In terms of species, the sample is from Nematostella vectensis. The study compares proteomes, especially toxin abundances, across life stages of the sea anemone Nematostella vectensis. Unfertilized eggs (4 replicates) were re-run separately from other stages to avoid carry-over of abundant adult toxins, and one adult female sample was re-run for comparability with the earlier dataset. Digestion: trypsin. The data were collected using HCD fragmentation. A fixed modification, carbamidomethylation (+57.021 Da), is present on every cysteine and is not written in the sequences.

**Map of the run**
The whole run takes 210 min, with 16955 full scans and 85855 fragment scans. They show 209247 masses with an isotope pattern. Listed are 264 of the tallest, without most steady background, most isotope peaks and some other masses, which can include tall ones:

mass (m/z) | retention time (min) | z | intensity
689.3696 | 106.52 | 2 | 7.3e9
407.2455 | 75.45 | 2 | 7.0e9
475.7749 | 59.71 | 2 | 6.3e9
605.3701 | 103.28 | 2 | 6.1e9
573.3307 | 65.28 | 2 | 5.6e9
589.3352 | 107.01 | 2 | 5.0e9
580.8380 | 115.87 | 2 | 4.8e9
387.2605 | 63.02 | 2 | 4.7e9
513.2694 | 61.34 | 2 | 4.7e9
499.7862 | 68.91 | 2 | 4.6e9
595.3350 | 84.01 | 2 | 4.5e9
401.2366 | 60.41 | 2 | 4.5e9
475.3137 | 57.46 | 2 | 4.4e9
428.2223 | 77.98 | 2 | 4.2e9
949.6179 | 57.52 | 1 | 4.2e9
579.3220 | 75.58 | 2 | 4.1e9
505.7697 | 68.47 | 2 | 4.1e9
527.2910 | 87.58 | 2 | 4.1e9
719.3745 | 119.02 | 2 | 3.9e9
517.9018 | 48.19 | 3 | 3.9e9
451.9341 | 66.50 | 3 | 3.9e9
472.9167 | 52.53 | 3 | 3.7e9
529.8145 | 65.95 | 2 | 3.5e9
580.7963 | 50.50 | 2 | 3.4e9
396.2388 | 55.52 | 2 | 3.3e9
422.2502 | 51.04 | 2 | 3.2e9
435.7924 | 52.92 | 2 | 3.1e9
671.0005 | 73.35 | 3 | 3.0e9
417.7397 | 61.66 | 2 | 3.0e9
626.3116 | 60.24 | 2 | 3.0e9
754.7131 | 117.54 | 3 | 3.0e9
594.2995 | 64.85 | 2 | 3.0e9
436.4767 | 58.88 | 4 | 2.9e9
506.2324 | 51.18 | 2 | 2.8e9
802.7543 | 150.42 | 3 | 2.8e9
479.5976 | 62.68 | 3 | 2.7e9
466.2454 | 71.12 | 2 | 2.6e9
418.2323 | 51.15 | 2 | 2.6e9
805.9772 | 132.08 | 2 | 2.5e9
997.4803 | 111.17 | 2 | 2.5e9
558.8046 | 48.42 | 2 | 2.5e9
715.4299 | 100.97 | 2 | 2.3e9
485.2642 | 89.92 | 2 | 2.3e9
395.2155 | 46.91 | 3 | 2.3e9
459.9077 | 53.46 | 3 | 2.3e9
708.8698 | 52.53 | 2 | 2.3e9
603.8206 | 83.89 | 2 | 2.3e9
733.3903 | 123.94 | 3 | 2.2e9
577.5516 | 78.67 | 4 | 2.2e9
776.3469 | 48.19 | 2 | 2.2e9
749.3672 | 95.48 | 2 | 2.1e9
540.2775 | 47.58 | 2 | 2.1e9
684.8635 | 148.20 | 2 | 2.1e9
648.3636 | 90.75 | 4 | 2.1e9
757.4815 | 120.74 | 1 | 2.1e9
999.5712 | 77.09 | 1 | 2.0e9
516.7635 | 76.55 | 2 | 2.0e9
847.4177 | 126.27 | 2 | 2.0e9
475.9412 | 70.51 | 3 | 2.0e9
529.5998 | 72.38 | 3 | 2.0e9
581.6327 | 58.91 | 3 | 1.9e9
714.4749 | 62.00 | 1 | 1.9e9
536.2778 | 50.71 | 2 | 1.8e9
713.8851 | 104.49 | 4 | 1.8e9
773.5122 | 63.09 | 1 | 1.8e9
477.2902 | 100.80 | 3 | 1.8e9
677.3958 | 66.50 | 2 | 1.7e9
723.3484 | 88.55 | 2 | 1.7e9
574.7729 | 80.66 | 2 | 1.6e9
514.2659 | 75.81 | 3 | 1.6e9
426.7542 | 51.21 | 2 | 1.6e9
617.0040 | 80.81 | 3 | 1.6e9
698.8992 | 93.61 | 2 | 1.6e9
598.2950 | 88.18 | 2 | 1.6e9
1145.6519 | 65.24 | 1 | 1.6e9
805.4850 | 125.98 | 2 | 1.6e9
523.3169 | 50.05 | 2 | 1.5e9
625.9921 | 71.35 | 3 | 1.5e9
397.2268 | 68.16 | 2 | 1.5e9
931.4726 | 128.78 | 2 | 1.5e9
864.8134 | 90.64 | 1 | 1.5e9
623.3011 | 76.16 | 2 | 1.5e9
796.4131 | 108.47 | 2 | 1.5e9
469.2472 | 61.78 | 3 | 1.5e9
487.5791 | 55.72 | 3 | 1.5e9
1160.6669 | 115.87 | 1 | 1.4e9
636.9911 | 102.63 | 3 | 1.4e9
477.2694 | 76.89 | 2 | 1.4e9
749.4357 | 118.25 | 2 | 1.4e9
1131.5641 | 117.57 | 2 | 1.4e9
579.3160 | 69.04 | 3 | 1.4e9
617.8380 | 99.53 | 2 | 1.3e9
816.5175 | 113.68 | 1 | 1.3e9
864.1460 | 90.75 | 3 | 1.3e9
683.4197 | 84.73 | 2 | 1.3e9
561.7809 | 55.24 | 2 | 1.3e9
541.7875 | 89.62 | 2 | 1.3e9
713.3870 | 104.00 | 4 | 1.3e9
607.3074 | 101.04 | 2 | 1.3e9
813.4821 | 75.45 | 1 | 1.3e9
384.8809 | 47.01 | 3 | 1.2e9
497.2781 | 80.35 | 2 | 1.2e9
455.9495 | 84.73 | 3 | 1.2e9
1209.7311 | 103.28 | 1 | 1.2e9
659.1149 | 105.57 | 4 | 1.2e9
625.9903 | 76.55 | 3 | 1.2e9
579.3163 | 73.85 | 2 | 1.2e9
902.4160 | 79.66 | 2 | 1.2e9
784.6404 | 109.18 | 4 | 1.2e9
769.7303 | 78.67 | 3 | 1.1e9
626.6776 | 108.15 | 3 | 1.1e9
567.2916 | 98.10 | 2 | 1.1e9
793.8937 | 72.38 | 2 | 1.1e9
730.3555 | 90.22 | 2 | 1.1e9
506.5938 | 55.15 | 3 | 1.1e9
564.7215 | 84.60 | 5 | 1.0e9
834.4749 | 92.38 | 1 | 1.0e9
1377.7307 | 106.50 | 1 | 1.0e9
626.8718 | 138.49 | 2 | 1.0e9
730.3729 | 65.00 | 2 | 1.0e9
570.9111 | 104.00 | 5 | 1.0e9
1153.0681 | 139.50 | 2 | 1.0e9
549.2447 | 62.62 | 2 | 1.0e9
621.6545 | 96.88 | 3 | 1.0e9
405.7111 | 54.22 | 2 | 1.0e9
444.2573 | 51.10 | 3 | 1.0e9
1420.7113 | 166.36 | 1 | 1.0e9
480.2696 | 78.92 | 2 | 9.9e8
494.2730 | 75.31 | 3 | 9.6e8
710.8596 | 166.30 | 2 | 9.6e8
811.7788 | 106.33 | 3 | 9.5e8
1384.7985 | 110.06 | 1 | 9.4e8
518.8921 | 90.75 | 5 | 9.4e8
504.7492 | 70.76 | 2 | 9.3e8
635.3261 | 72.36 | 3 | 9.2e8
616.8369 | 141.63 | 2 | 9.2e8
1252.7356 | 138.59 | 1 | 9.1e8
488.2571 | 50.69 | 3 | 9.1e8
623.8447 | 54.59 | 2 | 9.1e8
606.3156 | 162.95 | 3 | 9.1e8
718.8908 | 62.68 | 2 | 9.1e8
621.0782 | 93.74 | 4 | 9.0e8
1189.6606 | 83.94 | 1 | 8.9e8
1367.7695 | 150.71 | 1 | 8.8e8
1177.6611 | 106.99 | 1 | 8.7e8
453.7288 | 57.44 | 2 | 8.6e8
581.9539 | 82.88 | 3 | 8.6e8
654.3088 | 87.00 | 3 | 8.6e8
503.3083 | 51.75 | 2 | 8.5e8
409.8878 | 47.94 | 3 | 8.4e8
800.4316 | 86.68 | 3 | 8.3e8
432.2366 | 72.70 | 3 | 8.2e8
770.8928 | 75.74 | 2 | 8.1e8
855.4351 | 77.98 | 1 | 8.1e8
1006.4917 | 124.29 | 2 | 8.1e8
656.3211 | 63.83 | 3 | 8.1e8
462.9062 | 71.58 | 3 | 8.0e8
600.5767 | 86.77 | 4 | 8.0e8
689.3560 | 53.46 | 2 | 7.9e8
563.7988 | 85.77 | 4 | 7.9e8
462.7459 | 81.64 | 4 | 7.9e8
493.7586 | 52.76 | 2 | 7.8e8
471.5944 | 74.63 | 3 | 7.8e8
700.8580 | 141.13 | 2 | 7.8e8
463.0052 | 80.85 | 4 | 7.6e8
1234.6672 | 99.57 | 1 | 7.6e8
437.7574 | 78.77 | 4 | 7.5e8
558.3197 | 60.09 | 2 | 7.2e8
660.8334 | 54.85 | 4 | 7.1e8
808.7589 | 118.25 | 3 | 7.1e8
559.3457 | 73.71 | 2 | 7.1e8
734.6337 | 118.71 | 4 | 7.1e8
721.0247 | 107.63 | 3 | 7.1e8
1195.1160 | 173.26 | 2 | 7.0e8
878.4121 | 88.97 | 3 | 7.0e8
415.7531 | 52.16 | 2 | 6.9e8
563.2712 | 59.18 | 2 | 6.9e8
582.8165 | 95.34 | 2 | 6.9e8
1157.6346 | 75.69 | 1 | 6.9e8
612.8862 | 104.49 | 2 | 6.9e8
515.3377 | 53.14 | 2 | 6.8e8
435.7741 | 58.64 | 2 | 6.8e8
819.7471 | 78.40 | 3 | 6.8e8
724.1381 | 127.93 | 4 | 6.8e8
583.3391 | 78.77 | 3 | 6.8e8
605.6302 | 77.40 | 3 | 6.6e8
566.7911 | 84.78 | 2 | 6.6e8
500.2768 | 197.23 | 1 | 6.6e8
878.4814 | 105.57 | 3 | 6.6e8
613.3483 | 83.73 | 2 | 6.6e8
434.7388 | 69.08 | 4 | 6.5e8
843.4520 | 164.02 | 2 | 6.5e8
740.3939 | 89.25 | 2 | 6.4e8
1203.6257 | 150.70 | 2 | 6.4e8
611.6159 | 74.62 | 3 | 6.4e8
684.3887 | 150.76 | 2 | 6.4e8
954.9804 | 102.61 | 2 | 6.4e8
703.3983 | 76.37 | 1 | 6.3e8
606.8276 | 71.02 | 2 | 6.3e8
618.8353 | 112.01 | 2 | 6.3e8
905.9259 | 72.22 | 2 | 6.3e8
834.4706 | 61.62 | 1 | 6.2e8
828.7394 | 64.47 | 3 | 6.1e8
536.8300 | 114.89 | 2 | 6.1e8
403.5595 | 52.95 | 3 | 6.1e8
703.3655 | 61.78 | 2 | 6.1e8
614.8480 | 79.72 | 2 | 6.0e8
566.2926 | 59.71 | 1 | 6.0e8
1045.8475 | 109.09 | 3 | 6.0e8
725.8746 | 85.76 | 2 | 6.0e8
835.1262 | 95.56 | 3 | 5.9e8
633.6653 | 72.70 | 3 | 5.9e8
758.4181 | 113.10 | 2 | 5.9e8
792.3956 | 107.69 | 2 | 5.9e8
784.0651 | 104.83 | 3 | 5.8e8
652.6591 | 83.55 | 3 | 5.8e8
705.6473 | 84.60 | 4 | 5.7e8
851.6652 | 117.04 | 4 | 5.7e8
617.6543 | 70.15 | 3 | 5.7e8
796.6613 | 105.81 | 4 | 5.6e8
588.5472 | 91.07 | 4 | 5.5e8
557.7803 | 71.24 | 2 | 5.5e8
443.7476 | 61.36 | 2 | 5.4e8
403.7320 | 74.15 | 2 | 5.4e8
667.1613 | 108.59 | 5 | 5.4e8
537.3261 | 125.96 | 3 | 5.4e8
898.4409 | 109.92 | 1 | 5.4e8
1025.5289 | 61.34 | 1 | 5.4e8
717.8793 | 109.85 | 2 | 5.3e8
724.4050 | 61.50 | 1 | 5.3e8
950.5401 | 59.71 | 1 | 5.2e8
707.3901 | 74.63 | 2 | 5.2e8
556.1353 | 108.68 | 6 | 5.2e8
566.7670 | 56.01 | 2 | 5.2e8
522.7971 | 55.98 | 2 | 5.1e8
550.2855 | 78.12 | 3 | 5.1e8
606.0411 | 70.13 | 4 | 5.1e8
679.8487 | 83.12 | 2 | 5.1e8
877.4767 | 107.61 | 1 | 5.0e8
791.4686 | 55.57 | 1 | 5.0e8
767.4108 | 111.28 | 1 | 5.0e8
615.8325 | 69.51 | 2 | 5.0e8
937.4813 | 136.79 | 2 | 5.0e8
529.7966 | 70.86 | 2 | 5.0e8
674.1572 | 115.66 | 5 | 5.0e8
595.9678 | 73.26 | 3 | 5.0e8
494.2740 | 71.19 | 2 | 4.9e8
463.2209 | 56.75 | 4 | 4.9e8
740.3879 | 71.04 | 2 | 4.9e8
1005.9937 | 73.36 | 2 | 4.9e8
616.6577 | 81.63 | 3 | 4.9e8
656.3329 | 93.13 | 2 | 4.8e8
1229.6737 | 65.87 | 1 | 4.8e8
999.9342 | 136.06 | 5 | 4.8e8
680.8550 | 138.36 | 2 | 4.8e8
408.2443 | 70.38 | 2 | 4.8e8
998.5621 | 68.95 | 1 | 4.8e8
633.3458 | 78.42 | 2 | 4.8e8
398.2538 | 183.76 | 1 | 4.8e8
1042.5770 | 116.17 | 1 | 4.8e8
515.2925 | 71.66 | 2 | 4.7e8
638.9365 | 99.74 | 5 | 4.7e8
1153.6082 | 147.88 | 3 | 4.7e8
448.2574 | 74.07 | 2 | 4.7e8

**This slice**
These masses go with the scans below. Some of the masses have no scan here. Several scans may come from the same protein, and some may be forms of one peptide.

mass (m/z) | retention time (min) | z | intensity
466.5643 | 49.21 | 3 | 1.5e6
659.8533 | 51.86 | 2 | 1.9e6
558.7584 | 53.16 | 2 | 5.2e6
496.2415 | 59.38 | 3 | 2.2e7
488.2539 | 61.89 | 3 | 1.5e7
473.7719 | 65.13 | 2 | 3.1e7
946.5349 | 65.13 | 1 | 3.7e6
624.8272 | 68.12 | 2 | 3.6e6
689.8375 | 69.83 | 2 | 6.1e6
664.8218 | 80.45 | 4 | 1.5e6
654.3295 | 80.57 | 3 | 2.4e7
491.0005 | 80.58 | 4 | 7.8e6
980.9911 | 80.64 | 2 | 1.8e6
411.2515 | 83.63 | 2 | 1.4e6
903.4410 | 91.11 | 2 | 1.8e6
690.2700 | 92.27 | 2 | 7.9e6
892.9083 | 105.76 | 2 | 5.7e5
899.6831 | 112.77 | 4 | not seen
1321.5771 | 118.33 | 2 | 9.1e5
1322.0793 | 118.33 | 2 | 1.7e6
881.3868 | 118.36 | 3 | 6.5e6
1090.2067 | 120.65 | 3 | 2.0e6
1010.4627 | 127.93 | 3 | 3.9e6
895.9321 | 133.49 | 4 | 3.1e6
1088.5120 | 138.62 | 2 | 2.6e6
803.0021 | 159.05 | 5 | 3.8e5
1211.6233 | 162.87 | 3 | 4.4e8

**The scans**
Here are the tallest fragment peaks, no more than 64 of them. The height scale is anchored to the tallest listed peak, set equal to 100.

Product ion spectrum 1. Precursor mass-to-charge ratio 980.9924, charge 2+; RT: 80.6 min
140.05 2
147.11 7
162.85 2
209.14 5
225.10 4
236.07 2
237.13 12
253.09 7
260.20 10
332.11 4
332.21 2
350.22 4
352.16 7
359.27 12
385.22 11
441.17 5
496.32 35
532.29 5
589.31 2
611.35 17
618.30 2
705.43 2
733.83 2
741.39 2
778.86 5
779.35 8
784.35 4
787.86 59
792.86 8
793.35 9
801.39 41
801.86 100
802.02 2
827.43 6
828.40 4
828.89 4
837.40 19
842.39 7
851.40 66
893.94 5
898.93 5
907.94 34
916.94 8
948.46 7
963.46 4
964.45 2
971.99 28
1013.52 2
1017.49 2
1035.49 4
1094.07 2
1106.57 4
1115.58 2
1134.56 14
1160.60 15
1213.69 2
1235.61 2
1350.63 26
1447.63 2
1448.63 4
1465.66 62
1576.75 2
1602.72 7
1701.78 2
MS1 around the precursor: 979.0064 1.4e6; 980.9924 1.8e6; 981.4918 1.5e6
Assignment: RVEFGPDFSVTDDHVIK
How sure: secure, 99%
From: RING-type E3 ubiquitin transferase (NEMVEDRAFT_v1g244505, A7SDG7)
Annotated peaks: 147.11 y1 | 209.14 internal HV-CO | 225.10 internal DH-CO | 237.13 internal HV | 253.09 internal DH | 260.20 y2 | 332.11 internal TDD | 350.22 internal HVI | 352.16 internal DHV | 359.27 y3 | 385.22 b3 | 496.32 y4 | 532.29 b4 | 589.31 b5 | 611.35 y5 | 792.86 b14-H2O^2 | 793.35 b14-NH3^2 | 801.39 b7 | 801.86 b14^2 | 827.43 y7 | 842.39 b15-H2O^2 | 851.40 b15^2 | 893.94 y16-H2O^2 | 898.93 b16-H2O^2 | 907.94 b16^2 | 948.46 b8 | 971.99 prec-H2O^2 | 1013.52 y9 | 1017.49 b9-H2O | 1035.49 b9 | 1134.56 b10 | 1160.60 y10 | 1235.61 b11 | 1350.63 b12 | 1448.63 b13-NH3 | 1465.66 b13 | 1602.72 b14 | 1701.78 b15

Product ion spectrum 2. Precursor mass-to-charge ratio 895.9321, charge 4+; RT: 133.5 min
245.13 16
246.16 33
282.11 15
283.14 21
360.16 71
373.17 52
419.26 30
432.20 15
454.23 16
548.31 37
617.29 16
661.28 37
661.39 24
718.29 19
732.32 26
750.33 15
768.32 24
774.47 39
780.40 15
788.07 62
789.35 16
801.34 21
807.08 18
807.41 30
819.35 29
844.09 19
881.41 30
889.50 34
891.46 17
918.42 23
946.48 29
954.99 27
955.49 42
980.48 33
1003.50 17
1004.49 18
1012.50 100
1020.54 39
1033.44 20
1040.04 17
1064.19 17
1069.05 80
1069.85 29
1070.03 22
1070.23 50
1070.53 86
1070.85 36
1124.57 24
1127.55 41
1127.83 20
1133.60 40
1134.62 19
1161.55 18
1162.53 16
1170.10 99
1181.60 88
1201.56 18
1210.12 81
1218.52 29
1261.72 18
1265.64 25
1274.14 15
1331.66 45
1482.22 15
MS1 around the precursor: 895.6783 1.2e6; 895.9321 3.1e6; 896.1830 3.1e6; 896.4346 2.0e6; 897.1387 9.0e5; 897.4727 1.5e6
Assignment: unidentified

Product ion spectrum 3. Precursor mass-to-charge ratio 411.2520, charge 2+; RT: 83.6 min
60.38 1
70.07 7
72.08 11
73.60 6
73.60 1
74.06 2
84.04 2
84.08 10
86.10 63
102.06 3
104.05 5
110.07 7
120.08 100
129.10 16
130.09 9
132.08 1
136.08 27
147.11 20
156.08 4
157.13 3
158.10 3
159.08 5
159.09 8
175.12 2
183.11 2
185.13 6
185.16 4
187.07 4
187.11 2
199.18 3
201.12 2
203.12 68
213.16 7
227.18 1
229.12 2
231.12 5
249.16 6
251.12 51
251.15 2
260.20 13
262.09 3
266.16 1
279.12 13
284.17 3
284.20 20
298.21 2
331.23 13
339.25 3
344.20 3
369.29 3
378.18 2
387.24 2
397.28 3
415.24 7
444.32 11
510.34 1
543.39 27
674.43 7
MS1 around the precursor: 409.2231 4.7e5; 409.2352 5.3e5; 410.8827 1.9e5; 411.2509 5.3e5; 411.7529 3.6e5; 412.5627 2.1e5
Assignment: FMVIAIK
How sure: secure, 99%
From: DNA primase (NEMVEDRAFT_v1g170128, A7SFT3)
Annotated peaks: 72.08 V immonium | 84.08 K-NH3 immonium | 86.10 L/I immonium | 104.05 M immonium | 120.08 F immonium | 129.10 y1-H2O | 130.09 y1-NH3 | 147.11 y1 | 157.13 internal IA-CO | 185.13 internal IA | 185.16 internal VI-CO | 213.16 internal VI | 231.12 internal MV | 251.12 a2 | 260.20 y2 | 279.12 b2 | 284.20 internal VIA | 298.21 internal IAI | 331.23 y3 | 344.20 internal MVI | 378.18 b3 | 397.28 internal VIAI | 415.24 internal MVIA | 444.32 y4 | 543.39 y5 | 674.43 y6

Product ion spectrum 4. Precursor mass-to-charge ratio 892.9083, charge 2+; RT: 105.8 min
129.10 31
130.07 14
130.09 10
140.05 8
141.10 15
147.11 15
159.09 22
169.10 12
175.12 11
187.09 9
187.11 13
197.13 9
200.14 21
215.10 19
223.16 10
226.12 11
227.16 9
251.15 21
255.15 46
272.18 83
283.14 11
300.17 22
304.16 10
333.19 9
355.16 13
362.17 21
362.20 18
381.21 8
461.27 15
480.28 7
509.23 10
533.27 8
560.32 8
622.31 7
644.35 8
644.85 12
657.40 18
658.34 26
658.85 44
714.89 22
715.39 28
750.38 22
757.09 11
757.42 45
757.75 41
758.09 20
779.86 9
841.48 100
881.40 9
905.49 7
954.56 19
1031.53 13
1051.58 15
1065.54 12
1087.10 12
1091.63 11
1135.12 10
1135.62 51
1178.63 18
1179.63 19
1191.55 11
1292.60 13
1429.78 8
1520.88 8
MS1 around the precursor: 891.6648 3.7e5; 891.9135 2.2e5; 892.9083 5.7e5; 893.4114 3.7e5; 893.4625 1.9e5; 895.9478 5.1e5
Assignment: DVFMTCGGNGSVNLWK
How sure: probable, 90%
From: Dynein axonemal assembly factor 10 (NEMVEDRAFT_v1g195059, A7SZU3)
Annotated peaks: 129.10 y1-H2O | 130.09 y1-NH3 | 147.11 y1 | 159.09 W immonium | 187.11 a2 | 215.10 b2 | 333.19 y2 | 362.17 b3 | 560.32 y4 | 1031.53 y10 | 1191.55 y11 | 1292.60 y12

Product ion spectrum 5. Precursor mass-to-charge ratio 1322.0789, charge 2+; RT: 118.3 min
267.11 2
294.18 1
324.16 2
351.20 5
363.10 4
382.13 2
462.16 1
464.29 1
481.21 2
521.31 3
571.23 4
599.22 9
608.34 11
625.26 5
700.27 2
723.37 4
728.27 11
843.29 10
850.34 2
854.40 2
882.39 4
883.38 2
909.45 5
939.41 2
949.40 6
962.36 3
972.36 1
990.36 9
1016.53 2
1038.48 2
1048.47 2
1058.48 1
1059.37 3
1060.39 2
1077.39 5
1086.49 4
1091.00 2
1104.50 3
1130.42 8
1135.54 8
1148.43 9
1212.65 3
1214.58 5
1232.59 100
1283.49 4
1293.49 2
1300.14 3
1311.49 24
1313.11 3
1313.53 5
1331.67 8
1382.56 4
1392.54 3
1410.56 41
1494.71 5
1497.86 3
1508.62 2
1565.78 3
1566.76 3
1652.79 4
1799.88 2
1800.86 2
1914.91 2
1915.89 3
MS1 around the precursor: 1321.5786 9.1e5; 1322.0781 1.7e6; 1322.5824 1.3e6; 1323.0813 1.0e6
Assignment: SCDVHEDFSAYVPPEWDSGLGFK isolated at M+1
How sure: secure, 99%
From: RING-type E3 ubiquitin transferase (NEMVEDRAFT_v1g244505, A7SDG7)
Annotated peaks: 267.11 internal HE | 294.18 y2 | 324.16 internal PPE | 351.20 y3 | 363.10 b3 | 382.13 internal HED | 462.16 b4 | 464.29 y4 | 481.21 internal DVHE | 521.31 y5 | 571.23 a5 | 599.22 b5 | 608.34 y6 | 625.26 internal PPEWD | 700.27 a6 | 723.37 y7 | 728.27 b6 | 843.29 b7 | 909.45 y8 | 962.36 a8 | 972.36 b8-H2O | 990.36 b8 | 1038.48 y9 | 1077.39 b9 | 1091.00 y19^2 | 1130.42 b10-H2O | 1135.54 y10 | 1148.43 b10 | 1214.58 y11-H2O | 1232.59 y11 | 1283.49 a11 | 1293.49 b11-H2O | 1311.49 b11 | 1331.67 y12 | 1382.56 a12 | 1392.54 b12-H2O | 1410.56 b12 | 1494.71 y13 | 1652.79 y15

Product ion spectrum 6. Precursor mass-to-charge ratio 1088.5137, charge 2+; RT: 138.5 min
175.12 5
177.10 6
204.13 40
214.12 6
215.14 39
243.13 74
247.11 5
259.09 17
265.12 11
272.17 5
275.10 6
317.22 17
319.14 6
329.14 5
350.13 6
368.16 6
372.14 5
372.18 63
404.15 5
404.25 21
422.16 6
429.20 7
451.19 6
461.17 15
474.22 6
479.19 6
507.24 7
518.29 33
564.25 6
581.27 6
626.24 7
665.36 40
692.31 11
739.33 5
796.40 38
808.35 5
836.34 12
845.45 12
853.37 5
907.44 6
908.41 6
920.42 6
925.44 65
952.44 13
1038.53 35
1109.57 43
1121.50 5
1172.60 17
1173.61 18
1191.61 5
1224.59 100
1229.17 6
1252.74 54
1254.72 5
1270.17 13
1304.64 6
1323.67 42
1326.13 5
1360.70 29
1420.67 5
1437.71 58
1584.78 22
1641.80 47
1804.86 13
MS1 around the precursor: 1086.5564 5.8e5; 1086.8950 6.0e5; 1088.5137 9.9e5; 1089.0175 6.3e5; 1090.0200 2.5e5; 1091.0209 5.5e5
Assignment: IEEYGFNVDAIEMFNSIGK
How sure: secure, 99%
From: RING-type E3 ubiquitin transferase (NEMVEDRAFT_v1g244505, A7SDG7)
Annotated peaks: 204.13 y2 | 214.12 internal NV | 215.14 a2 | 243.13 b2 | 259.09 internal EE | 317.22 y3 | 319.14 internal GFN | 329.14 internal NVD | 350.13 internal EYG | 368.16 internal YGF | 372.18 b3 | 404.15 internal EEY-H2O | 404.25 y4 | 422.16 internal EEY | 429.20 internal DAIE | 518.29 y5 | 665.36 y6 | 739.33 b6 | 796.40 y7 | 836.34 b7-NH3 | 853.37 b7 | 907.44 y8-H2O | 925.44 y8 | 952.44 b8 | 1038.53 y9 | 1109.57 y10 | 1224.59 y11 | 1323.67 y12 | 1420.67 y13-NH3 | 1437.71 y13 | 1584.78 y14 | 1641.80 y15 | 1804.86 y16

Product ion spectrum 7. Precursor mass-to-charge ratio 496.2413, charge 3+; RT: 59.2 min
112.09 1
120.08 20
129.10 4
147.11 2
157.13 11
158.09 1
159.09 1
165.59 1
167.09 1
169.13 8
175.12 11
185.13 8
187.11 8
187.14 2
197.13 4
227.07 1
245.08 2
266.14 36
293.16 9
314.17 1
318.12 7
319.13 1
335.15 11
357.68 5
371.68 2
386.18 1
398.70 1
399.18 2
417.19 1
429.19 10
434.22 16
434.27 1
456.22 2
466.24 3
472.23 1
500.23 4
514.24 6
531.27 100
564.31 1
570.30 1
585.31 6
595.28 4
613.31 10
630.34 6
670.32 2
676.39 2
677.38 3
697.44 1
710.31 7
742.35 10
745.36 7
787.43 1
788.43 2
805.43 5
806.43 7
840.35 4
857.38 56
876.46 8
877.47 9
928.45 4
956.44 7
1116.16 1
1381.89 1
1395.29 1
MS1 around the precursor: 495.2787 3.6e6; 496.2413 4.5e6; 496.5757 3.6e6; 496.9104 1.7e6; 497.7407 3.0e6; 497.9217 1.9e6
Assignment: no reliable match

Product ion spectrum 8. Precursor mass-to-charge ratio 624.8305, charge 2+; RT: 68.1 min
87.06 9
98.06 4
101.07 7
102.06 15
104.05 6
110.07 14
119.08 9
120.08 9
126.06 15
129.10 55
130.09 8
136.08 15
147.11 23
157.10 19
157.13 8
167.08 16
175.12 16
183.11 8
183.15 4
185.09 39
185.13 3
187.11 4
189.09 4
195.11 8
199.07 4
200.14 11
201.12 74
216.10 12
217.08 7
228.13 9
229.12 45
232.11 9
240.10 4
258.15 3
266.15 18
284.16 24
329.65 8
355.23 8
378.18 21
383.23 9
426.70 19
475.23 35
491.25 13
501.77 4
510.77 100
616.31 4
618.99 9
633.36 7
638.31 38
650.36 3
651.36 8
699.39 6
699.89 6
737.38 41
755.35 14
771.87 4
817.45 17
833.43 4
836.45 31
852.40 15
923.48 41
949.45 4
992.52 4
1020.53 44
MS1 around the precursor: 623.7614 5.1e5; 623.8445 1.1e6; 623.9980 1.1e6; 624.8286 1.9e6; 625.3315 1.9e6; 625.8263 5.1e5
Assignment: VEPSVVFNTEK
How sure: probable, 90%
From: RING-type E3 ubiquitin transferase (NEMVEDRAFT_v1g244505, A7SDG7)
Annotated peaks: 87.06 N immonium | 102.06 E immonium | 120.08 F immonium | 129.10 y1-H2O | 130.09 y1-NH3 | 147.11 y1 | 157.10 internal PS-CO | 167.08 internal PS-H2O | 185.09 internal PS | 187.11 internal SV | 201.12 a2 | 216.10 internal NT | 229.12 b2 | 258.15 y2-H2O | 266.15 internal PSV-H2O | 284.16 internal PSV | 383.23 internal PSVV | 491.25 y4 | 501.77 y9-H2O^2 | 510.77 y9^2 | 616.31 prec-NH3^2 | 638.31 y5 | 737.38 y6 | 836.45 y7 | 923.48 y8 | 1020.53 y9

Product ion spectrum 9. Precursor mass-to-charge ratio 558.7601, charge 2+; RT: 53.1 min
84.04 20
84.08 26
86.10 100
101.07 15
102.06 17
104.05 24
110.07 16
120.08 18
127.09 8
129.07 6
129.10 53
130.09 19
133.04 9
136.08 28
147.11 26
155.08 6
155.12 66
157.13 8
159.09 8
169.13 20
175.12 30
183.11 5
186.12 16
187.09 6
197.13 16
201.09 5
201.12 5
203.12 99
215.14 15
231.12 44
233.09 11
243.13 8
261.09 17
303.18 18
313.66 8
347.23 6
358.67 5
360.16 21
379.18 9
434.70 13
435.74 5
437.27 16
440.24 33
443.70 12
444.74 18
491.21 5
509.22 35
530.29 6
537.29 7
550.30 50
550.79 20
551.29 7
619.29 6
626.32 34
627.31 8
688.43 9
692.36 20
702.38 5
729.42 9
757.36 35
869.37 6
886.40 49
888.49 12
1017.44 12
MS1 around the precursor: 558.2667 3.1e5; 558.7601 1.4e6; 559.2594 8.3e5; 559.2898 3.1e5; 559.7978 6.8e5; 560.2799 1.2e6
Assignment: VMEMWHQR
How sure: secure, 99%
From: RING-type E3 ubiquitin transferase (NEMVEDRAFT_v1g244505, A7SDG7)
Annotated peaks: 84.04 E-H2O immonium | 101.07 Q immonium | 102.06 E immonium | 104.05 M immonium | 110.07 H immonium | 159.09 W immonium | 175.12 y1 | 203.12 a2 | 231.12 b2 | 303.18 y2 | 313.66 y4^2 | 360.16 b3 | 379.18 y5^2 | 434.70 y6-H2O^2 | 440.24 y3 | 443.70 y6^2 | 509.22 y7^2 | 626.32 y4 | 757.36 y5 | 869.37 y6-NH3 | 886.40 y6 | 1017.44 y7

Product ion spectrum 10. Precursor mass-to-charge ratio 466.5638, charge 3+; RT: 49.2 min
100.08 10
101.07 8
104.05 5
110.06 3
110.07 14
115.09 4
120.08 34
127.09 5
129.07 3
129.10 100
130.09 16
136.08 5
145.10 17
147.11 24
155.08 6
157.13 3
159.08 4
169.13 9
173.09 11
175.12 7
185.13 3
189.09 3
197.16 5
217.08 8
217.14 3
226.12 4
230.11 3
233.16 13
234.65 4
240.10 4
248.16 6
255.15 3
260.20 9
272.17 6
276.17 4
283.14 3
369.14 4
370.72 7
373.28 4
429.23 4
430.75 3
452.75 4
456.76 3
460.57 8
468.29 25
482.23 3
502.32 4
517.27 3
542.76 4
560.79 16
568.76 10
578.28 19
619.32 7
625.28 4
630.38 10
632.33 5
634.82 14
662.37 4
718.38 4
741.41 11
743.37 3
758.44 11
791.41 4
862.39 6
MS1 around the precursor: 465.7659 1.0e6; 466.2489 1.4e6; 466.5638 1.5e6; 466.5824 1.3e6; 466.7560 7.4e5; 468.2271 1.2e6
Assignment: FISSDEVSDKNR isolated at M+1
How sure: uncertain, 60%
From: Uncharacterized protein (NEMVEDRAFT_v1g174268, A7STU0), if the peptide is right
Annotated peaks: 120.08 F immonium | 175.12 y1 | 233.16 a2 | 568.76 y10^2 | 619.32 y5 | 718.38 y6

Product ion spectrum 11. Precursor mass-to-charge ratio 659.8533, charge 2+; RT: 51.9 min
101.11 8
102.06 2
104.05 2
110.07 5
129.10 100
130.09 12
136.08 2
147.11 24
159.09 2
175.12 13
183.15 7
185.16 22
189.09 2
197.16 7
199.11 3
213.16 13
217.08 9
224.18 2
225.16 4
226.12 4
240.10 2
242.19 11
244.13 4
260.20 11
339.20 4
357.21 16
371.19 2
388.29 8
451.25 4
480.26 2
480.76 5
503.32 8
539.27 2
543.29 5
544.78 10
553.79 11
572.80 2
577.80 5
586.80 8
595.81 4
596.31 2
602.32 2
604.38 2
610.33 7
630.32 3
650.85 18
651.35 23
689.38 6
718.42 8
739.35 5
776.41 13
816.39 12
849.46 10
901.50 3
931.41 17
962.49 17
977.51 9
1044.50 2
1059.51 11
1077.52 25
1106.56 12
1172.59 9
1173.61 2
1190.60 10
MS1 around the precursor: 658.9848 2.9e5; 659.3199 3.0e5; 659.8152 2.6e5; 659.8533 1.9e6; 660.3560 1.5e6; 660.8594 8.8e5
Assignment: KLDWSGEDKIK
How sure: secure, 99%
From: RING-type E3 ubiquitin transferase (NEMVEDRAFT_v1g244505, A7SDG7)
Annotated peaks: 101.11 a1 | 102.06 E immonium | 129.10 y1-H2O | 130.09 y1-NH3 | 147.11 y1 | 159.09 W immonium | 224.18 b2-H2O | 225.16 b2-NH3 | 242.19 b2 | 244.13 internal DK | 260.20 y2 | 339.20 b3-H2O | 357.21 b3 | 388.29 y3 | 503.32 y4 | 539.27 y9^2 | 543.29 b4 | 577.80 b10-H2O^2 | 586.80 b10^2 | 630.32 b5 | 650.85 prec-H2O^2 | 651.35 prec-NH3^2 | 689.38 y6 | 776.41 y7 | 816.39 b7 | 931.41 b8 | 962.49 y8 | 1059.51 b9 | 1077.52 y9 | 1172.59 b10 | 1190.60 y10

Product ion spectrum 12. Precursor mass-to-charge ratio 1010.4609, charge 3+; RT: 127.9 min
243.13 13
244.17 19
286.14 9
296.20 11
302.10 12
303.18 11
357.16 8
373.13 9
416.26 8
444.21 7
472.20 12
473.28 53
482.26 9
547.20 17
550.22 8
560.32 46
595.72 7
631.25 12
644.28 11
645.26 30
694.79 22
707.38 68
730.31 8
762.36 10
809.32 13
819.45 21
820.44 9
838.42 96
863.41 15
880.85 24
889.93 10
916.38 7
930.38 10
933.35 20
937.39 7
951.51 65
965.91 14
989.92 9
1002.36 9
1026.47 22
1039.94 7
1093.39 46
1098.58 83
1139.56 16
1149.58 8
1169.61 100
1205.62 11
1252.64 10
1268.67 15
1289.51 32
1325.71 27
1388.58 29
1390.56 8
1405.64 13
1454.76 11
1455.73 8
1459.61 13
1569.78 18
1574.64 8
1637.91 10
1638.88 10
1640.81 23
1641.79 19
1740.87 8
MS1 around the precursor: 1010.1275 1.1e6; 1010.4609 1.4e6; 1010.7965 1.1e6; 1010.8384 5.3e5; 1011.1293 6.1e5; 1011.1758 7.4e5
Assignment: CRTPECECPVVADEGVAFLMFSGLQR isolated at M+1
How sure: secure, 99%
From: RING-type E3 ubiquitin transferase (NEMVEDRAFT_v1g244505, A7SDG7)
Annotated peaks: 286.14 internal VAD | 296.20 internal PVV | 302.10 internal DEG | 303.18 y2 | 357.16 internal CPV | 373.13 internal ADEG | 416.26 y3 | 473.28 y4 | 482.26 internal PVVAD | 547.20 b8^2 | 560.32 y5 | 595.72 b9^2 | 644.28 b5 | 645.26 b10^2 | 694.79 b11^2 | 707.38 y6 | 730.31 b12^2 | 838.42 y7 | 880.85 b15^2 | 930.38 b16^2 | 933.35 b7 | 951.51 y8 | 965.91 b17^2 | 1093.39 b8 | 1098.58 y9 | 1169.61 y10 | 1268.67 y11 | 1289.51 b10 | 1325.71 y12 | 1388.58 b11 | 1454.76 y13 | 1459.61 b12 | 1569.78 y14 | 1574.64 b13 | 1640.81 y15

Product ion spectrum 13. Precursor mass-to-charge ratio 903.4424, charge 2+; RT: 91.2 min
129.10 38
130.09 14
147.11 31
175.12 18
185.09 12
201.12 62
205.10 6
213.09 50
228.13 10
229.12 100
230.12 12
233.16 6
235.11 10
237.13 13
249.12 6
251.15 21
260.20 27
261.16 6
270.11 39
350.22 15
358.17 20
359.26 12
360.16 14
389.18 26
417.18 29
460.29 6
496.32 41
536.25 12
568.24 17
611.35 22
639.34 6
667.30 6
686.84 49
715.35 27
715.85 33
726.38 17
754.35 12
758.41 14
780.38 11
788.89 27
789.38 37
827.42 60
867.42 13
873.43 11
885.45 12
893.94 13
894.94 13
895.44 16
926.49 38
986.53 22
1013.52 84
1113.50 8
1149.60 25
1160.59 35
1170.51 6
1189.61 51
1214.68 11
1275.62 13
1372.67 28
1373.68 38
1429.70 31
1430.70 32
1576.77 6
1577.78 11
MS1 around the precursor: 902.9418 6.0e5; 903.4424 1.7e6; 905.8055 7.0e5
Assignment: VEFGPDFSVTDDHVIK isolated at M+1
How sure: secure, 99%
From: RING-type E3 ubiquitin transferase (NEMVEDRAFT_v1g244505, A7SDG7)
Annotated peaks: 129.10 y1-H2O | 130.09 y1-NH3 | 147.11 y1 | 185.09 internal PD-CO | 201.12 a2 | 205.10 internal FG | 213.09 internal PD | 229.12 b2 | 235.11 internal FS | 237.13 internal HV | 260.20 y2 | 270.11 internal GPD | 350.22 internal HVI | 358.17 b3-H2O | 359.26 y3 | 360.16 internal PDF | 417.18 internal FGPD | 496.32 y4 | 611.35 y5 | 686.84 y12^2 | 715.35 y13^2 | 715.85 y13^2 M+1 | 726.38 y6 | 788.89 y14^2 | 827.42 y7 | 893.94 prec-H2O^2 | 926.49 y8 | 1013.52 y9 | 1160.59 y10 | 1275.62 y11 | 1372.67 y12 | 1373.68 y12 M+1 | 1429.70 y13 | 1430.70 y13 M+1 | 1576.77 y14 | 1577.78 y14 M+1

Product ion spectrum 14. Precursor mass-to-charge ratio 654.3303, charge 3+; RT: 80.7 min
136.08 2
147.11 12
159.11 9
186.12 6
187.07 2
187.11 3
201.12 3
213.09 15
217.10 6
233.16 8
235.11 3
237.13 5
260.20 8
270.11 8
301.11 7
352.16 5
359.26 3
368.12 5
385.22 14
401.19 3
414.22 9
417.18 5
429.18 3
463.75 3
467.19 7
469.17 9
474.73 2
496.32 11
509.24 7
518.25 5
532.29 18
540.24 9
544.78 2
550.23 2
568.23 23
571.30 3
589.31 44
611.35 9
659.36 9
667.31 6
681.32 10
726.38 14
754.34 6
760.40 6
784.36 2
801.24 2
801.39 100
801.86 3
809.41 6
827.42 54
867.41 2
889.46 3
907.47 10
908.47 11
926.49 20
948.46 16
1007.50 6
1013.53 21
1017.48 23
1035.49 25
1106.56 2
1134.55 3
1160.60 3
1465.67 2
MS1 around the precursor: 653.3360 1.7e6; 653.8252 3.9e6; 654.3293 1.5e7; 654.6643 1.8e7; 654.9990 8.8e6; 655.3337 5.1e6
The same neutral mass as scan 1, in a different charge state and at about the same time. Shared peaks include that scan's y1, y2, y3, y4, y5, y7, y9 and y10.
Assignment: RVEFGPDFSVTDDHVIK
How sure: secure, 99%
From: RING-type E3 ubiquitin transferase (NEMVEDRAFT_v1g244505, A7SDG7)
Annotated peaks: 147.11 y1 | 159.11 internal SV-CO | 187.11 internal SV | 201.12 internal VT | 213.09 internal PD | 217.10 internal FS-H2O | 235.11 internal FS | 237.13 internal HV | 260.20 y2 | 270.11 internal GPD | 352.16 internal DHV | 359.26 y3 | 368.12 internal DDH | 385.22 b3 | 401.19 b7^2 | 414.22 y7^2 | 417.18 internal FGPD | 463.75 y8^2 | 467.19 internal DDHV | 469.17 internal TDDH | 474.73 b8^2 | 496.32 y4 | 509.24 b9-H2O^2 | 518.25 b9^2 | 532.29 b4 | 571.30 b5-H2O | 589.31 b5 | 611.35 y5 | 667.31 b12-NH3^2 | 726.38 y6 | 784.36 b7-NH3 | 801.39 b7 | 801.86 b14^2 | 809.41 y7-H2O | 827.42 y7 | 926.49 y8 | 948.46 b8 | 1013.53 y9 | 1017.48 b9-H2O | 1035.49 b9 | 1106.56 a10 | 1134.55 b10 | 1160.60 y10 | 1465.67 b13

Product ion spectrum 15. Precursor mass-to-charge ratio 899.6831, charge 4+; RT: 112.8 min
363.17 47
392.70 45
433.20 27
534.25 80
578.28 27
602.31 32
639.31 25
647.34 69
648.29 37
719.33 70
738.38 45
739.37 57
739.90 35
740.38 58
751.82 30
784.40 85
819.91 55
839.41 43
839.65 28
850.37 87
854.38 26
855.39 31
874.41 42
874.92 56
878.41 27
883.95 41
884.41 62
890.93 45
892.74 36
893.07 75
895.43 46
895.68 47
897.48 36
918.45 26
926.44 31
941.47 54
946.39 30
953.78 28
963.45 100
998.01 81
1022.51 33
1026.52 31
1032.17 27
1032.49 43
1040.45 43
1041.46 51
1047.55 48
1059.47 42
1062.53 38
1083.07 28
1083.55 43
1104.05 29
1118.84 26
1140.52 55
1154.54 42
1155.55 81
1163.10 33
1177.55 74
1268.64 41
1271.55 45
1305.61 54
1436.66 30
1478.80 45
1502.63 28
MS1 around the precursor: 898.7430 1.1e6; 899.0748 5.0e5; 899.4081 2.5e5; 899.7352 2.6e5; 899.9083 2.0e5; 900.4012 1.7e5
Assignment: LESATHVTDEGMCAVIDKCPLLEELHITGNDK
How sure: secure, 99%
From: RING-type E3 ubiquitin transferase (NEMVEDRAFT_v1g244505, A7SDG7)
Annotated peaks: 392.70 y7^2 | 433.20 y4 | 534.25 y5 | 578.28 y10^2 | 639.31 b6 | 647.34 y6 | 738.38 b7 | 739.90 y13^2 | 751.82 b14^2 | 784.40 y7 | 819.91 y14^2 | 883.95 y15^2 | 895.43 prec-NH3^4 | 895.68 prec-NH3^4 M+1 | 897.48 y8 | 941.47 y16^2 | 998.01 y17^2 | 1026.52 y9 | 1032.17 y27^3 | 1047.55 y18^2 | 1059.47 b19^2 | 1083.07 y19^2 | 1140.52 b11 | 1155.55 y10 | 1163.10 y20^2 | 1268.64 y11 | 1271.55 b12 | 1478.80 y13 | 1502.63 b14
Further peaks fit a co-eluting peptide: TFNMQDVLMATEENR (2+, m/z 899.91): 363.17 b3 | 719.33 y6 | 850.37 y7 | 963.45 y8 | 1062.53 y9 | 1177.55 y10 | 1305.61 y11 | 1436.66 y12

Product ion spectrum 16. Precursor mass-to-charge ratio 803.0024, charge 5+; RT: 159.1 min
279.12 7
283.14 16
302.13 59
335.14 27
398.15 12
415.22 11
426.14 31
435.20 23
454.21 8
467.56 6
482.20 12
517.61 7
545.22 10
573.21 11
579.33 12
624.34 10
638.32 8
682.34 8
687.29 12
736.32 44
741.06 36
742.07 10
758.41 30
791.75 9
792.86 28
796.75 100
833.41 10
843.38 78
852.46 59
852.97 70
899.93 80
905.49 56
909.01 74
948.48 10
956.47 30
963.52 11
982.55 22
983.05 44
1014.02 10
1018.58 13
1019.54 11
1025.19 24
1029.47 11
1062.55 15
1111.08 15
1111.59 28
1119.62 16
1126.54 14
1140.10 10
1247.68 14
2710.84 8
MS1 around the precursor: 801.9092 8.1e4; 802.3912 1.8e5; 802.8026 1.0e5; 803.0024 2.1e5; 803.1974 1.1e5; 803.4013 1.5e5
Assignment: TAELFMMITETSKTDLTALILTLCNAPDKVHDMER isolated at M+2
How sure: probable, 90%
From: RING-type E3 ubiquitin transferase (NEMVEDRAFT_v1g244505, A7SDG7)
Annotated peaks: 283.14 internal NAP | 302.13 b3 | 335.14 y5-H2O^2 | 415.22 b4 | 435.20 y3 | 687.29 y5 | 736.32 y12^2 | 792.86 y13^2 | 843.38 y14^2 | 899.93 y15^2 | 956.47 y16^2 | 1029.47 y8 | 1062.55 y28^3 | 1126.54 y9

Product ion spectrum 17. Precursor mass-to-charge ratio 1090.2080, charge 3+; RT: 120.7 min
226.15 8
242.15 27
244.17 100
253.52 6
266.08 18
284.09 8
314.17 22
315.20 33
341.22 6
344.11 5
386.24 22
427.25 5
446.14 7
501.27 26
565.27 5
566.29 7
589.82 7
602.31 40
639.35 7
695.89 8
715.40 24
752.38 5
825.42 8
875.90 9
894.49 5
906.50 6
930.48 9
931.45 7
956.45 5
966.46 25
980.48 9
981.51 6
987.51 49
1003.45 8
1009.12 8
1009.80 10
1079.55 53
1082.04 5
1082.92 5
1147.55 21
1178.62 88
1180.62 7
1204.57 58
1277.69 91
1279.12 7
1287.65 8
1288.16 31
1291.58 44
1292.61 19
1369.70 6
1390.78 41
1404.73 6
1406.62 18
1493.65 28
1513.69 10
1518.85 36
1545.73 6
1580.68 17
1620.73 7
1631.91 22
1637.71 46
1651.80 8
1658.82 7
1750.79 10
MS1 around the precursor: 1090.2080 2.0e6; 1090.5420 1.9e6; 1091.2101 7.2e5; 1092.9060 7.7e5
Assignment: VVDLWSEHLVVLQLGSSDSGCGSQLTDAAPK
How sure: secure, 99%
From: RING-type E3 ubiquitin transferase (NEMVEDRAFT_v1g244505, A7SDG7)
Annotated peaks: 226.15 y2-H2O | 242.15 internal LQ | 244.17 y2 | 314.17 b3 | 315.20 y3 | 341.22 internal VLQ | 386.24 y4 | 427.25 b4 | 501.27 y5 | 565.27 y11-H2O^2 | 589.82 b10^2 | 602.31 y6 | 639.35 b11^2 | 695.89 b12^2 | 715.40 y7 | 875.90 y18^2 | 930.48 y9 | 966.46 b8 | 987.51 y10 | 1079.55 b9 | 1147.55 y11 | 1178.62 b10 | 1204.57 y12 | 1277.69 b11 | 1291.58 y13 | 1390.78 b12 | 1406.62 y14 | 1493.65 y15 | 1518.85 b13 | 1580.68 y16 | 1631.91 b14 | 1637.71 y17 | 1750.79 y18

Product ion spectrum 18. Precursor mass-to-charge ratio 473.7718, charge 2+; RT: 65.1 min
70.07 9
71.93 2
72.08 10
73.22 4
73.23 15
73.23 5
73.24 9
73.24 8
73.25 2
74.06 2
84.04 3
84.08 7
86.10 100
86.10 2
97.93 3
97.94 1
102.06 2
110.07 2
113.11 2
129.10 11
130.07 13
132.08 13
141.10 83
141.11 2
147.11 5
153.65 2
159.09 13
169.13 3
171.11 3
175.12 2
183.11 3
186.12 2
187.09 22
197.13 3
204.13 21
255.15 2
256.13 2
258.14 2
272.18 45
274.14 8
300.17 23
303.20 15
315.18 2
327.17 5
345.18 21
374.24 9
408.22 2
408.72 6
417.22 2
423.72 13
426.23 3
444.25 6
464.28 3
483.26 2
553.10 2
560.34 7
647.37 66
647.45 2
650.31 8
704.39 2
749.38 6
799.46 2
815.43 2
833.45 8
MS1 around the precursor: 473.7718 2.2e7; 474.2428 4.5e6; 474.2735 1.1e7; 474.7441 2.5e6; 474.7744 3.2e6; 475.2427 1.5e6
Assignment: LWSSVAVGK
How sure: secure, 99%
From: RING-type E3 ubiquitin transferase (NEMVEDRAFT_v1g244505, A7SDG7)
Annotated peaks: 72.08 V immonium | 84.08 K-NH3 immonium | 86.10 L/I immonium | 129.10 y1-H2O | 147.11 y1 | 159.09 W immonium | 171.11 internal VA | 186.12 y2-H2O | 204.13 y2 | 256.13 internal SSV-H2O | 258.14 internal SVA | 272.18 a2 | 274.14 internal SSV | 300.17 b2 | 303.20 y3 | 315.18 y7-H2O^2 | 345.18 internal SSVA | 374.24 y4 | 408.22 y8-H2O^2 | 408.72 y8-NH3^2 | 417.22 y8^2 | 560.34 y6 | 647.37 y7 | 815.43 y8-H2O | 833.45 y8

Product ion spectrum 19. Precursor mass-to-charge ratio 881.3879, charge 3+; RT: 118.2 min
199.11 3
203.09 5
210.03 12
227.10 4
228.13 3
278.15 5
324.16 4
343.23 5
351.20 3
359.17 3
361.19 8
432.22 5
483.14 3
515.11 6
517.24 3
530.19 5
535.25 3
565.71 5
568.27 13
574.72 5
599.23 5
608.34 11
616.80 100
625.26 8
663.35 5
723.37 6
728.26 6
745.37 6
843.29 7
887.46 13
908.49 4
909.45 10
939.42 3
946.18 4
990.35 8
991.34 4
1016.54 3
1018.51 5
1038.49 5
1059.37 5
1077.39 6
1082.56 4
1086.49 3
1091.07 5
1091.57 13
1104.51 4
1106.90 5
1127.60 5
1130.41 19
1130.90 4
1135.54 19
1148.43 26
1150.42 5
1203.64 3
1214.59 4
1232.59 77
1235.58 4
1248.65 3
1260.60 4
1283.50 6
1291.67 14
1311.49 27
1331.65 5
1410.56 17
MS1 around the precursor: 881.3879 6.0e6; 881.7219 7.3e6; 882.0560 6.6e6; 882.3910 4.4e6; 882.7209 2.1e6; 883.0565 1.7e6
Assignment: SCDVHEDFSAYVPPEWDSGLGFK
How sure: secure, 99%
From: RING-type E3 ubiquitin transferase (NEMVEDRAFT_v1g244505, A7SDG7)
Annotated peaks: 199.11 internal PE-CO | 227.10 internal PE | 228.13 internal GLG | 324.16 internal PPE | 351.20 y3 | 530.19 b9-H2O^2 | 565.71 b10-H2O^2 | 568.27 y10^2 | 574.72 b10^2 | 599.23 b5 | 608.34 y6 | 616.80 y11^2 | 625.26 internal PPEWD | 723.37 y7 | 728.26 b6 | 843.29 b7 | 909.45 y8 | 990.35 b8 | 1038.49 y9 | 1059.37 b9-H2O | 1077.39 b9 | 1130.41 b10-H2O | 1135.54 y10 | 1148.43 b10 | 1214.59 y11-H2O | 1232.59 y11 | 1283.50 a11 | 1311.49 b11 | 1331.65 y12 | 1410.56 b12

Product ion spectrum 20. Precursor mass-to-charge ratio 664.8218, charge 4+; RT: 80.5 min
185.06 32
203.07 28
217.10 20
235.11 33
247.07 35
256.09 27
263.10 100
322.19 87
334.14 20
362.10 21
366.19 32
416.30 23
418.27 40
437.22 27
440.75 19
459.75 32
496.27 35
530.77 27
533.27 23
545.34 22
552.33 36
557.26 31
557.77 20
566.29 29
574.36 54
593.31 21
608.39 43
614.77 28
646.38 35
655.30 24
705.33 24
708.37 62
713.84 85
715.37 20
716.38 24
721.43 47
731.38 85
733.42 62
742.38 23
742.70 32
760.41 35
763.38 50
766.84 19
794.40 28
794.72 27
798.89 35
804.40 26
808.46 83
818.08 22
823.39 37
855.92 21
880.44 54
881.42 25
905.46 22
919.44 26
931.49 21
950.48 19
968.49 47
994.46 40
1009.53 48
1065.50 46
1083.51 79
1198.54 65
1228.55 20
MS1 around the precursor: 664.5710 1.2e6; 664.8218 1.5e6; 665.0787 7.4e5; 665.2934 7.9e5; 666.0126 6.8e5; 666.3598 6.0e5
Assignment: DSAYSHEEKEENLLEFSTELKR isolated at M+2
How sure: probable, 90%
From: RING-type E3 ubiquitin transferase (NEMVEDRAFT_v1g244505, A7SDG7)
Annotated peaks: 185.06 b2-H2O | 203.07 b2 | 256.09 b3-H2O | 416.30 y3 | 440.75 y7^2 | 496.27 y8-H2O^2 | 545.34 y4 | 646.38 y5 | 716.38 y6-NH3 | 731.38 y12-NH3^2 | 733.42 y6 | 766.84 b13^2 | 794.40 y19^3 | 804.40 y13^2 | 818.08 y20^3 | 1009.53 y8

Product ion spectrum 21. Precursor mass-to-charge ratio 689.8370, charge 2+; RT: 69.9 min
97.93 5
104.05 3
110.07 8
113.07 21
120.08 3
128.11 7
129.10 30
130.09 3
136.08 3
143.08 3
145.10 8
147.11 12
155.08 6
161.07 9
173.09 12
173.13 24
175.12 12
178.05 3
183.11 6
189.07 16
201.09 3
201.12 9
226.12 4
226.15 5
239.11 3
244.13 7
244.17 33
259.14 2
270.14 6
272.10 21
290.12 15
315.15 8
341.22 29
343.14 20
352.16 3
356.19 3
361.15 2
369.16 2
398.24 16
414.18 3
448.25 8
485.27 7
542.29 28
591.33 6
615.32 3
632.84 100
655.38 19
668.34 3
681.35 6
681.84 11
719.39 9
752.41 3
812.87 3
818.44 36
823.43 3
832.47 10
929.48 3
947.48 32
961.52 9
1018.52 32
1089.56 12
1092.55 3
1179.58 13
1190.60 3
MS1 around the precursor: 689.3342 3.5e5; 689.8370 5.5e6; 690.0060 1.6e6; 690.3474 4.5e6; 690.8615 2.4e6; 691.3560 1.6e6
Assignment: GMTAAEYIGSGPPK
How sure: secure, 99%
From: Phosphatidylethanolamine-binding protein 1 (NEMVEDRAFT_v1g127212, A7SQ87)
Annotated peaks: 104.05 M immonium | 129.10 y1-H2O | 130.09 y1-NH3 | 136.08 Y immonium | 143.08 internal AA | 145.10 internal TA-CO | 147.11 y1 | 155.08 internal GP | 161.07 a2 | 173.09 internal TA | 189.07 b2 | 201.09 internal AE | 226.12 internal TAA-H2O | 226.15 y2-H2O | 244.13 internal TAA | 244.17 y2 | 272.10 b3-H2O | 290.12 b3 | 341.22 y3 | 343.14 b4-H2O | 361.15 b4 | 398.24 y4 | 414.18 b5-H2O | 485.27 y5 | 542.29 y6 | 655.38 y7 | 818.44 y8 | 947.48 y9 | 1018.52 y10 | 1089.56 y11 | 1190.60 y12

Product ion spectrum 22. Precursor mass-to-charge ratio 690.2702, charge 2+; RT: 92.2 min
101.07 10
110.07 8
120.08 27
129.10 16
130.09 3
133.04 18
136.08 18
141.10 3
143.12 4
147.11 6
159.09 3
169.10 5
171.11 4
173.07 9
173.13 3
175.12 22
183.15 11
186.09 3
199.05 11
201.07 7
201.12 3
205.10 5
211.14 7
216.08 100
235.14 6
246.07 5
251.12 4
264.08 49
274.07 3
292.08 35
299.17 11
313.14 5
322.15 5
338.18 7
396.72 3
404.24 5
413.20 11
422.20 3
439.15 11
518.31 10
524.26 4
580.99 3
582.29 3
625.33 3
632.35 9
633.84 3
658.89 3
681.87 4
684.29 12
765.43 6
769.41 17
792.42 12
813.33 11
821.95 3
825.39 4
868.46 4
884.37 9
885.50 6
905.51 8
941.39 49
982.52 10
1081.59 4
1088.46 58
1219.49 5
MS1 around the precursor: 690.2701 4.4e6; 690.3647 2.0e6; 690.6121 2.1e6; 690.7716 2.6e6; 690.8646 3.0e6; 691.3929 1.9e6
Assignment: CMFGAECWYR
How sure: secure, 99%
From: RING-type E3 ubiquitin transferase (NEMVEDRAFT_v1g244505, A7SDG7)
Annotated peaks: 120.08 F immonium | 133.04 a1 | 136.08 Y immonium | 159.09 W immonium | 175.12 y1 | 205.10 internal FG | 264.08 a2 | 274.07 b2-H2O | 292.08 b2 | 338.18 y2 | 439.15 b3 | 524.26 y3 | 684.29 y4 | 813.33 y5 | 884.37 y6 | 941.39 y7 | 1088.46 y8 | 1219.49 y9

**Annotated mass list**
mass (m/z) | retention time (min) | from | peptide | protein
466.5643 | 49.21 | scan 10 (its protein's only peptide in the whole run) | FISSDEVSDKNR isolated at M+1 (uncertain) | Uncharacterized protein (A7STU0), if the peptide is right (rests on one peptide)
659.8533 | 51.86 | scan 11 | KLDWSGEDKIK | RING-type E3 ubiquitin transferase (A7SDG7)
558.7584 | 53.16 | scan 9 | VMEMWHQR | RING-type E3 ubiquitin transferase (A7SDG7)
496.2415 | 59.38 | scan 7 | no label | -
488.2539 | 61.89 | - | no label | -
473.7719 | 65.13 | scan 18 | LWSSVAVGK | RING-type E3 ubiquitin transferase (A7SDG7)
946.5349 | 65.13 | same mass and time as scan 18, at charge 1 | LWSSVAVGK | RING-type E3 ubiquitin transferase (A7SDG7)
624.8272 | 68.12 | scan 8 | VEPSVVFNTEK | RING-type E3 ubiquitin transferase (A7SDG7)
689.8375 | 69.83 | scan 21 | GMTAAEYIGSGPPK | Phosphatidylethanolamine-binding protein 1 (A7SQ87)
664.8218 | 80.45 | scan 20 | DSAYSHEEKEENLLEFSTELKR isolated at M+2 | RING-type E3 ubiquitin transferase (A7SDG7)
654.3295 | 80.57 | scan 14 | RVEFGPDFSVTDDHVIK | RING-type E3 ubiquitin transferase (A7SDG7)
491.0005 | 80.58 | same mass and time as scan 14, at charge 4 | RVEFGPDFSVTDDHVIK | RING-type E3 ubiquitin transferase (A7SDG7)
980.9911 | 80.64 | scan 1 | RVEFGPDFSVTDDHVIK | RING-type E3 ubiquitin transferase (A7SDG7)
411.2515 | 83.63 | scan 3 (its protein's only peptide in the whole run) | FMVIAIK | DNA primase (A7SFT3) (rests on one peptide)
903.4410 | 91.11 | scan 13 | VEFGPDFSVTDDHVIK isolated at M+1 | RING-type E3 ubiquitin transferase (A7SDG7)
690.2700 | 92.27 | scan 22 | CMFGAECWYR | RING-type E3 ubiquitin transferase (A7SDG7)
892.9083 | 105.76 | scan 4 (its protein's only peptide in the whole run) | DVFMTCGGNGSVNLWK | Dynein axonemal assembly factor 10 (A7SZU3) (rests on one peptide)
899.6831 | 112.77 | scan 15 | LESATHVTDEGMCAVIDKCPLLEELHITGNDK | RING-type E3 ubiquitin transferase (A7SDG7)
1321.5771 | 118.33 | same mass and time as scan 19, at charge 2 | SCDVHEDFSAYVPPEWDSGLGFK | RING-type E3 ubiquitin transferase (A7SDG7)
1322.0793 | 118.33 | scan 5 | SCDVHEDFSAYVPPEWDSGLGFK isolated at M+1 | RING-type E3 ubiquitin transferase (A7SDG7)
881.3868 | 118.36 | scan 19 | SCDVHEDFSAYVPPEWDSGLGFK | RING-type E3 ubiquitin transferase (A7SDG7)
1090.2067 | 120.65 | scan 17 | VVDLWSEHLVVLQLGSSDSGCGSQLTDAAPK | RING-type E3 ubiquitin transferase (A7SDG7)
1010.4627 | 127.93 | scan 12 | CRTPECECPVVADEGVAFLMFSGLQR isolated at M+1 | RING-type E3 ubiquitin transferase (A7SDG7)
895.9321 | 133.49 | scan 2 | no label | -
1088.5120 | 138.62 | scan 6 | IEEYGFNVDAIEMFNSIGK | RING-type E3 ubiquitin transferase (A7SDG7)
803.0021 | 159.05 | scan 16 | TAELFMMITETSKTDLTALILTLCNAPDKVHDMER isolated at M+2 | RING-type E3 ubiquitin transferase (A7SDG7)
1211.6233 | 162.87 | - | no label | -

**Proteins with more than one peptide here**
- Scans 1, 5, 6, 8, 9, 11, 12, 13, 14, 15, 16, 17, 18, 19, 20 and 22: 14 peptides of RING-type E3 ubiquitin transferase (NEMVEDRAFT_v1g244505, A7SDG7). These scans cover residues 57-66, 130-137, 169-190, 241-275, 291-299, 304-322, 351-387, 480-502, 506-516, 582-629 and 643-674 of its 752 residues.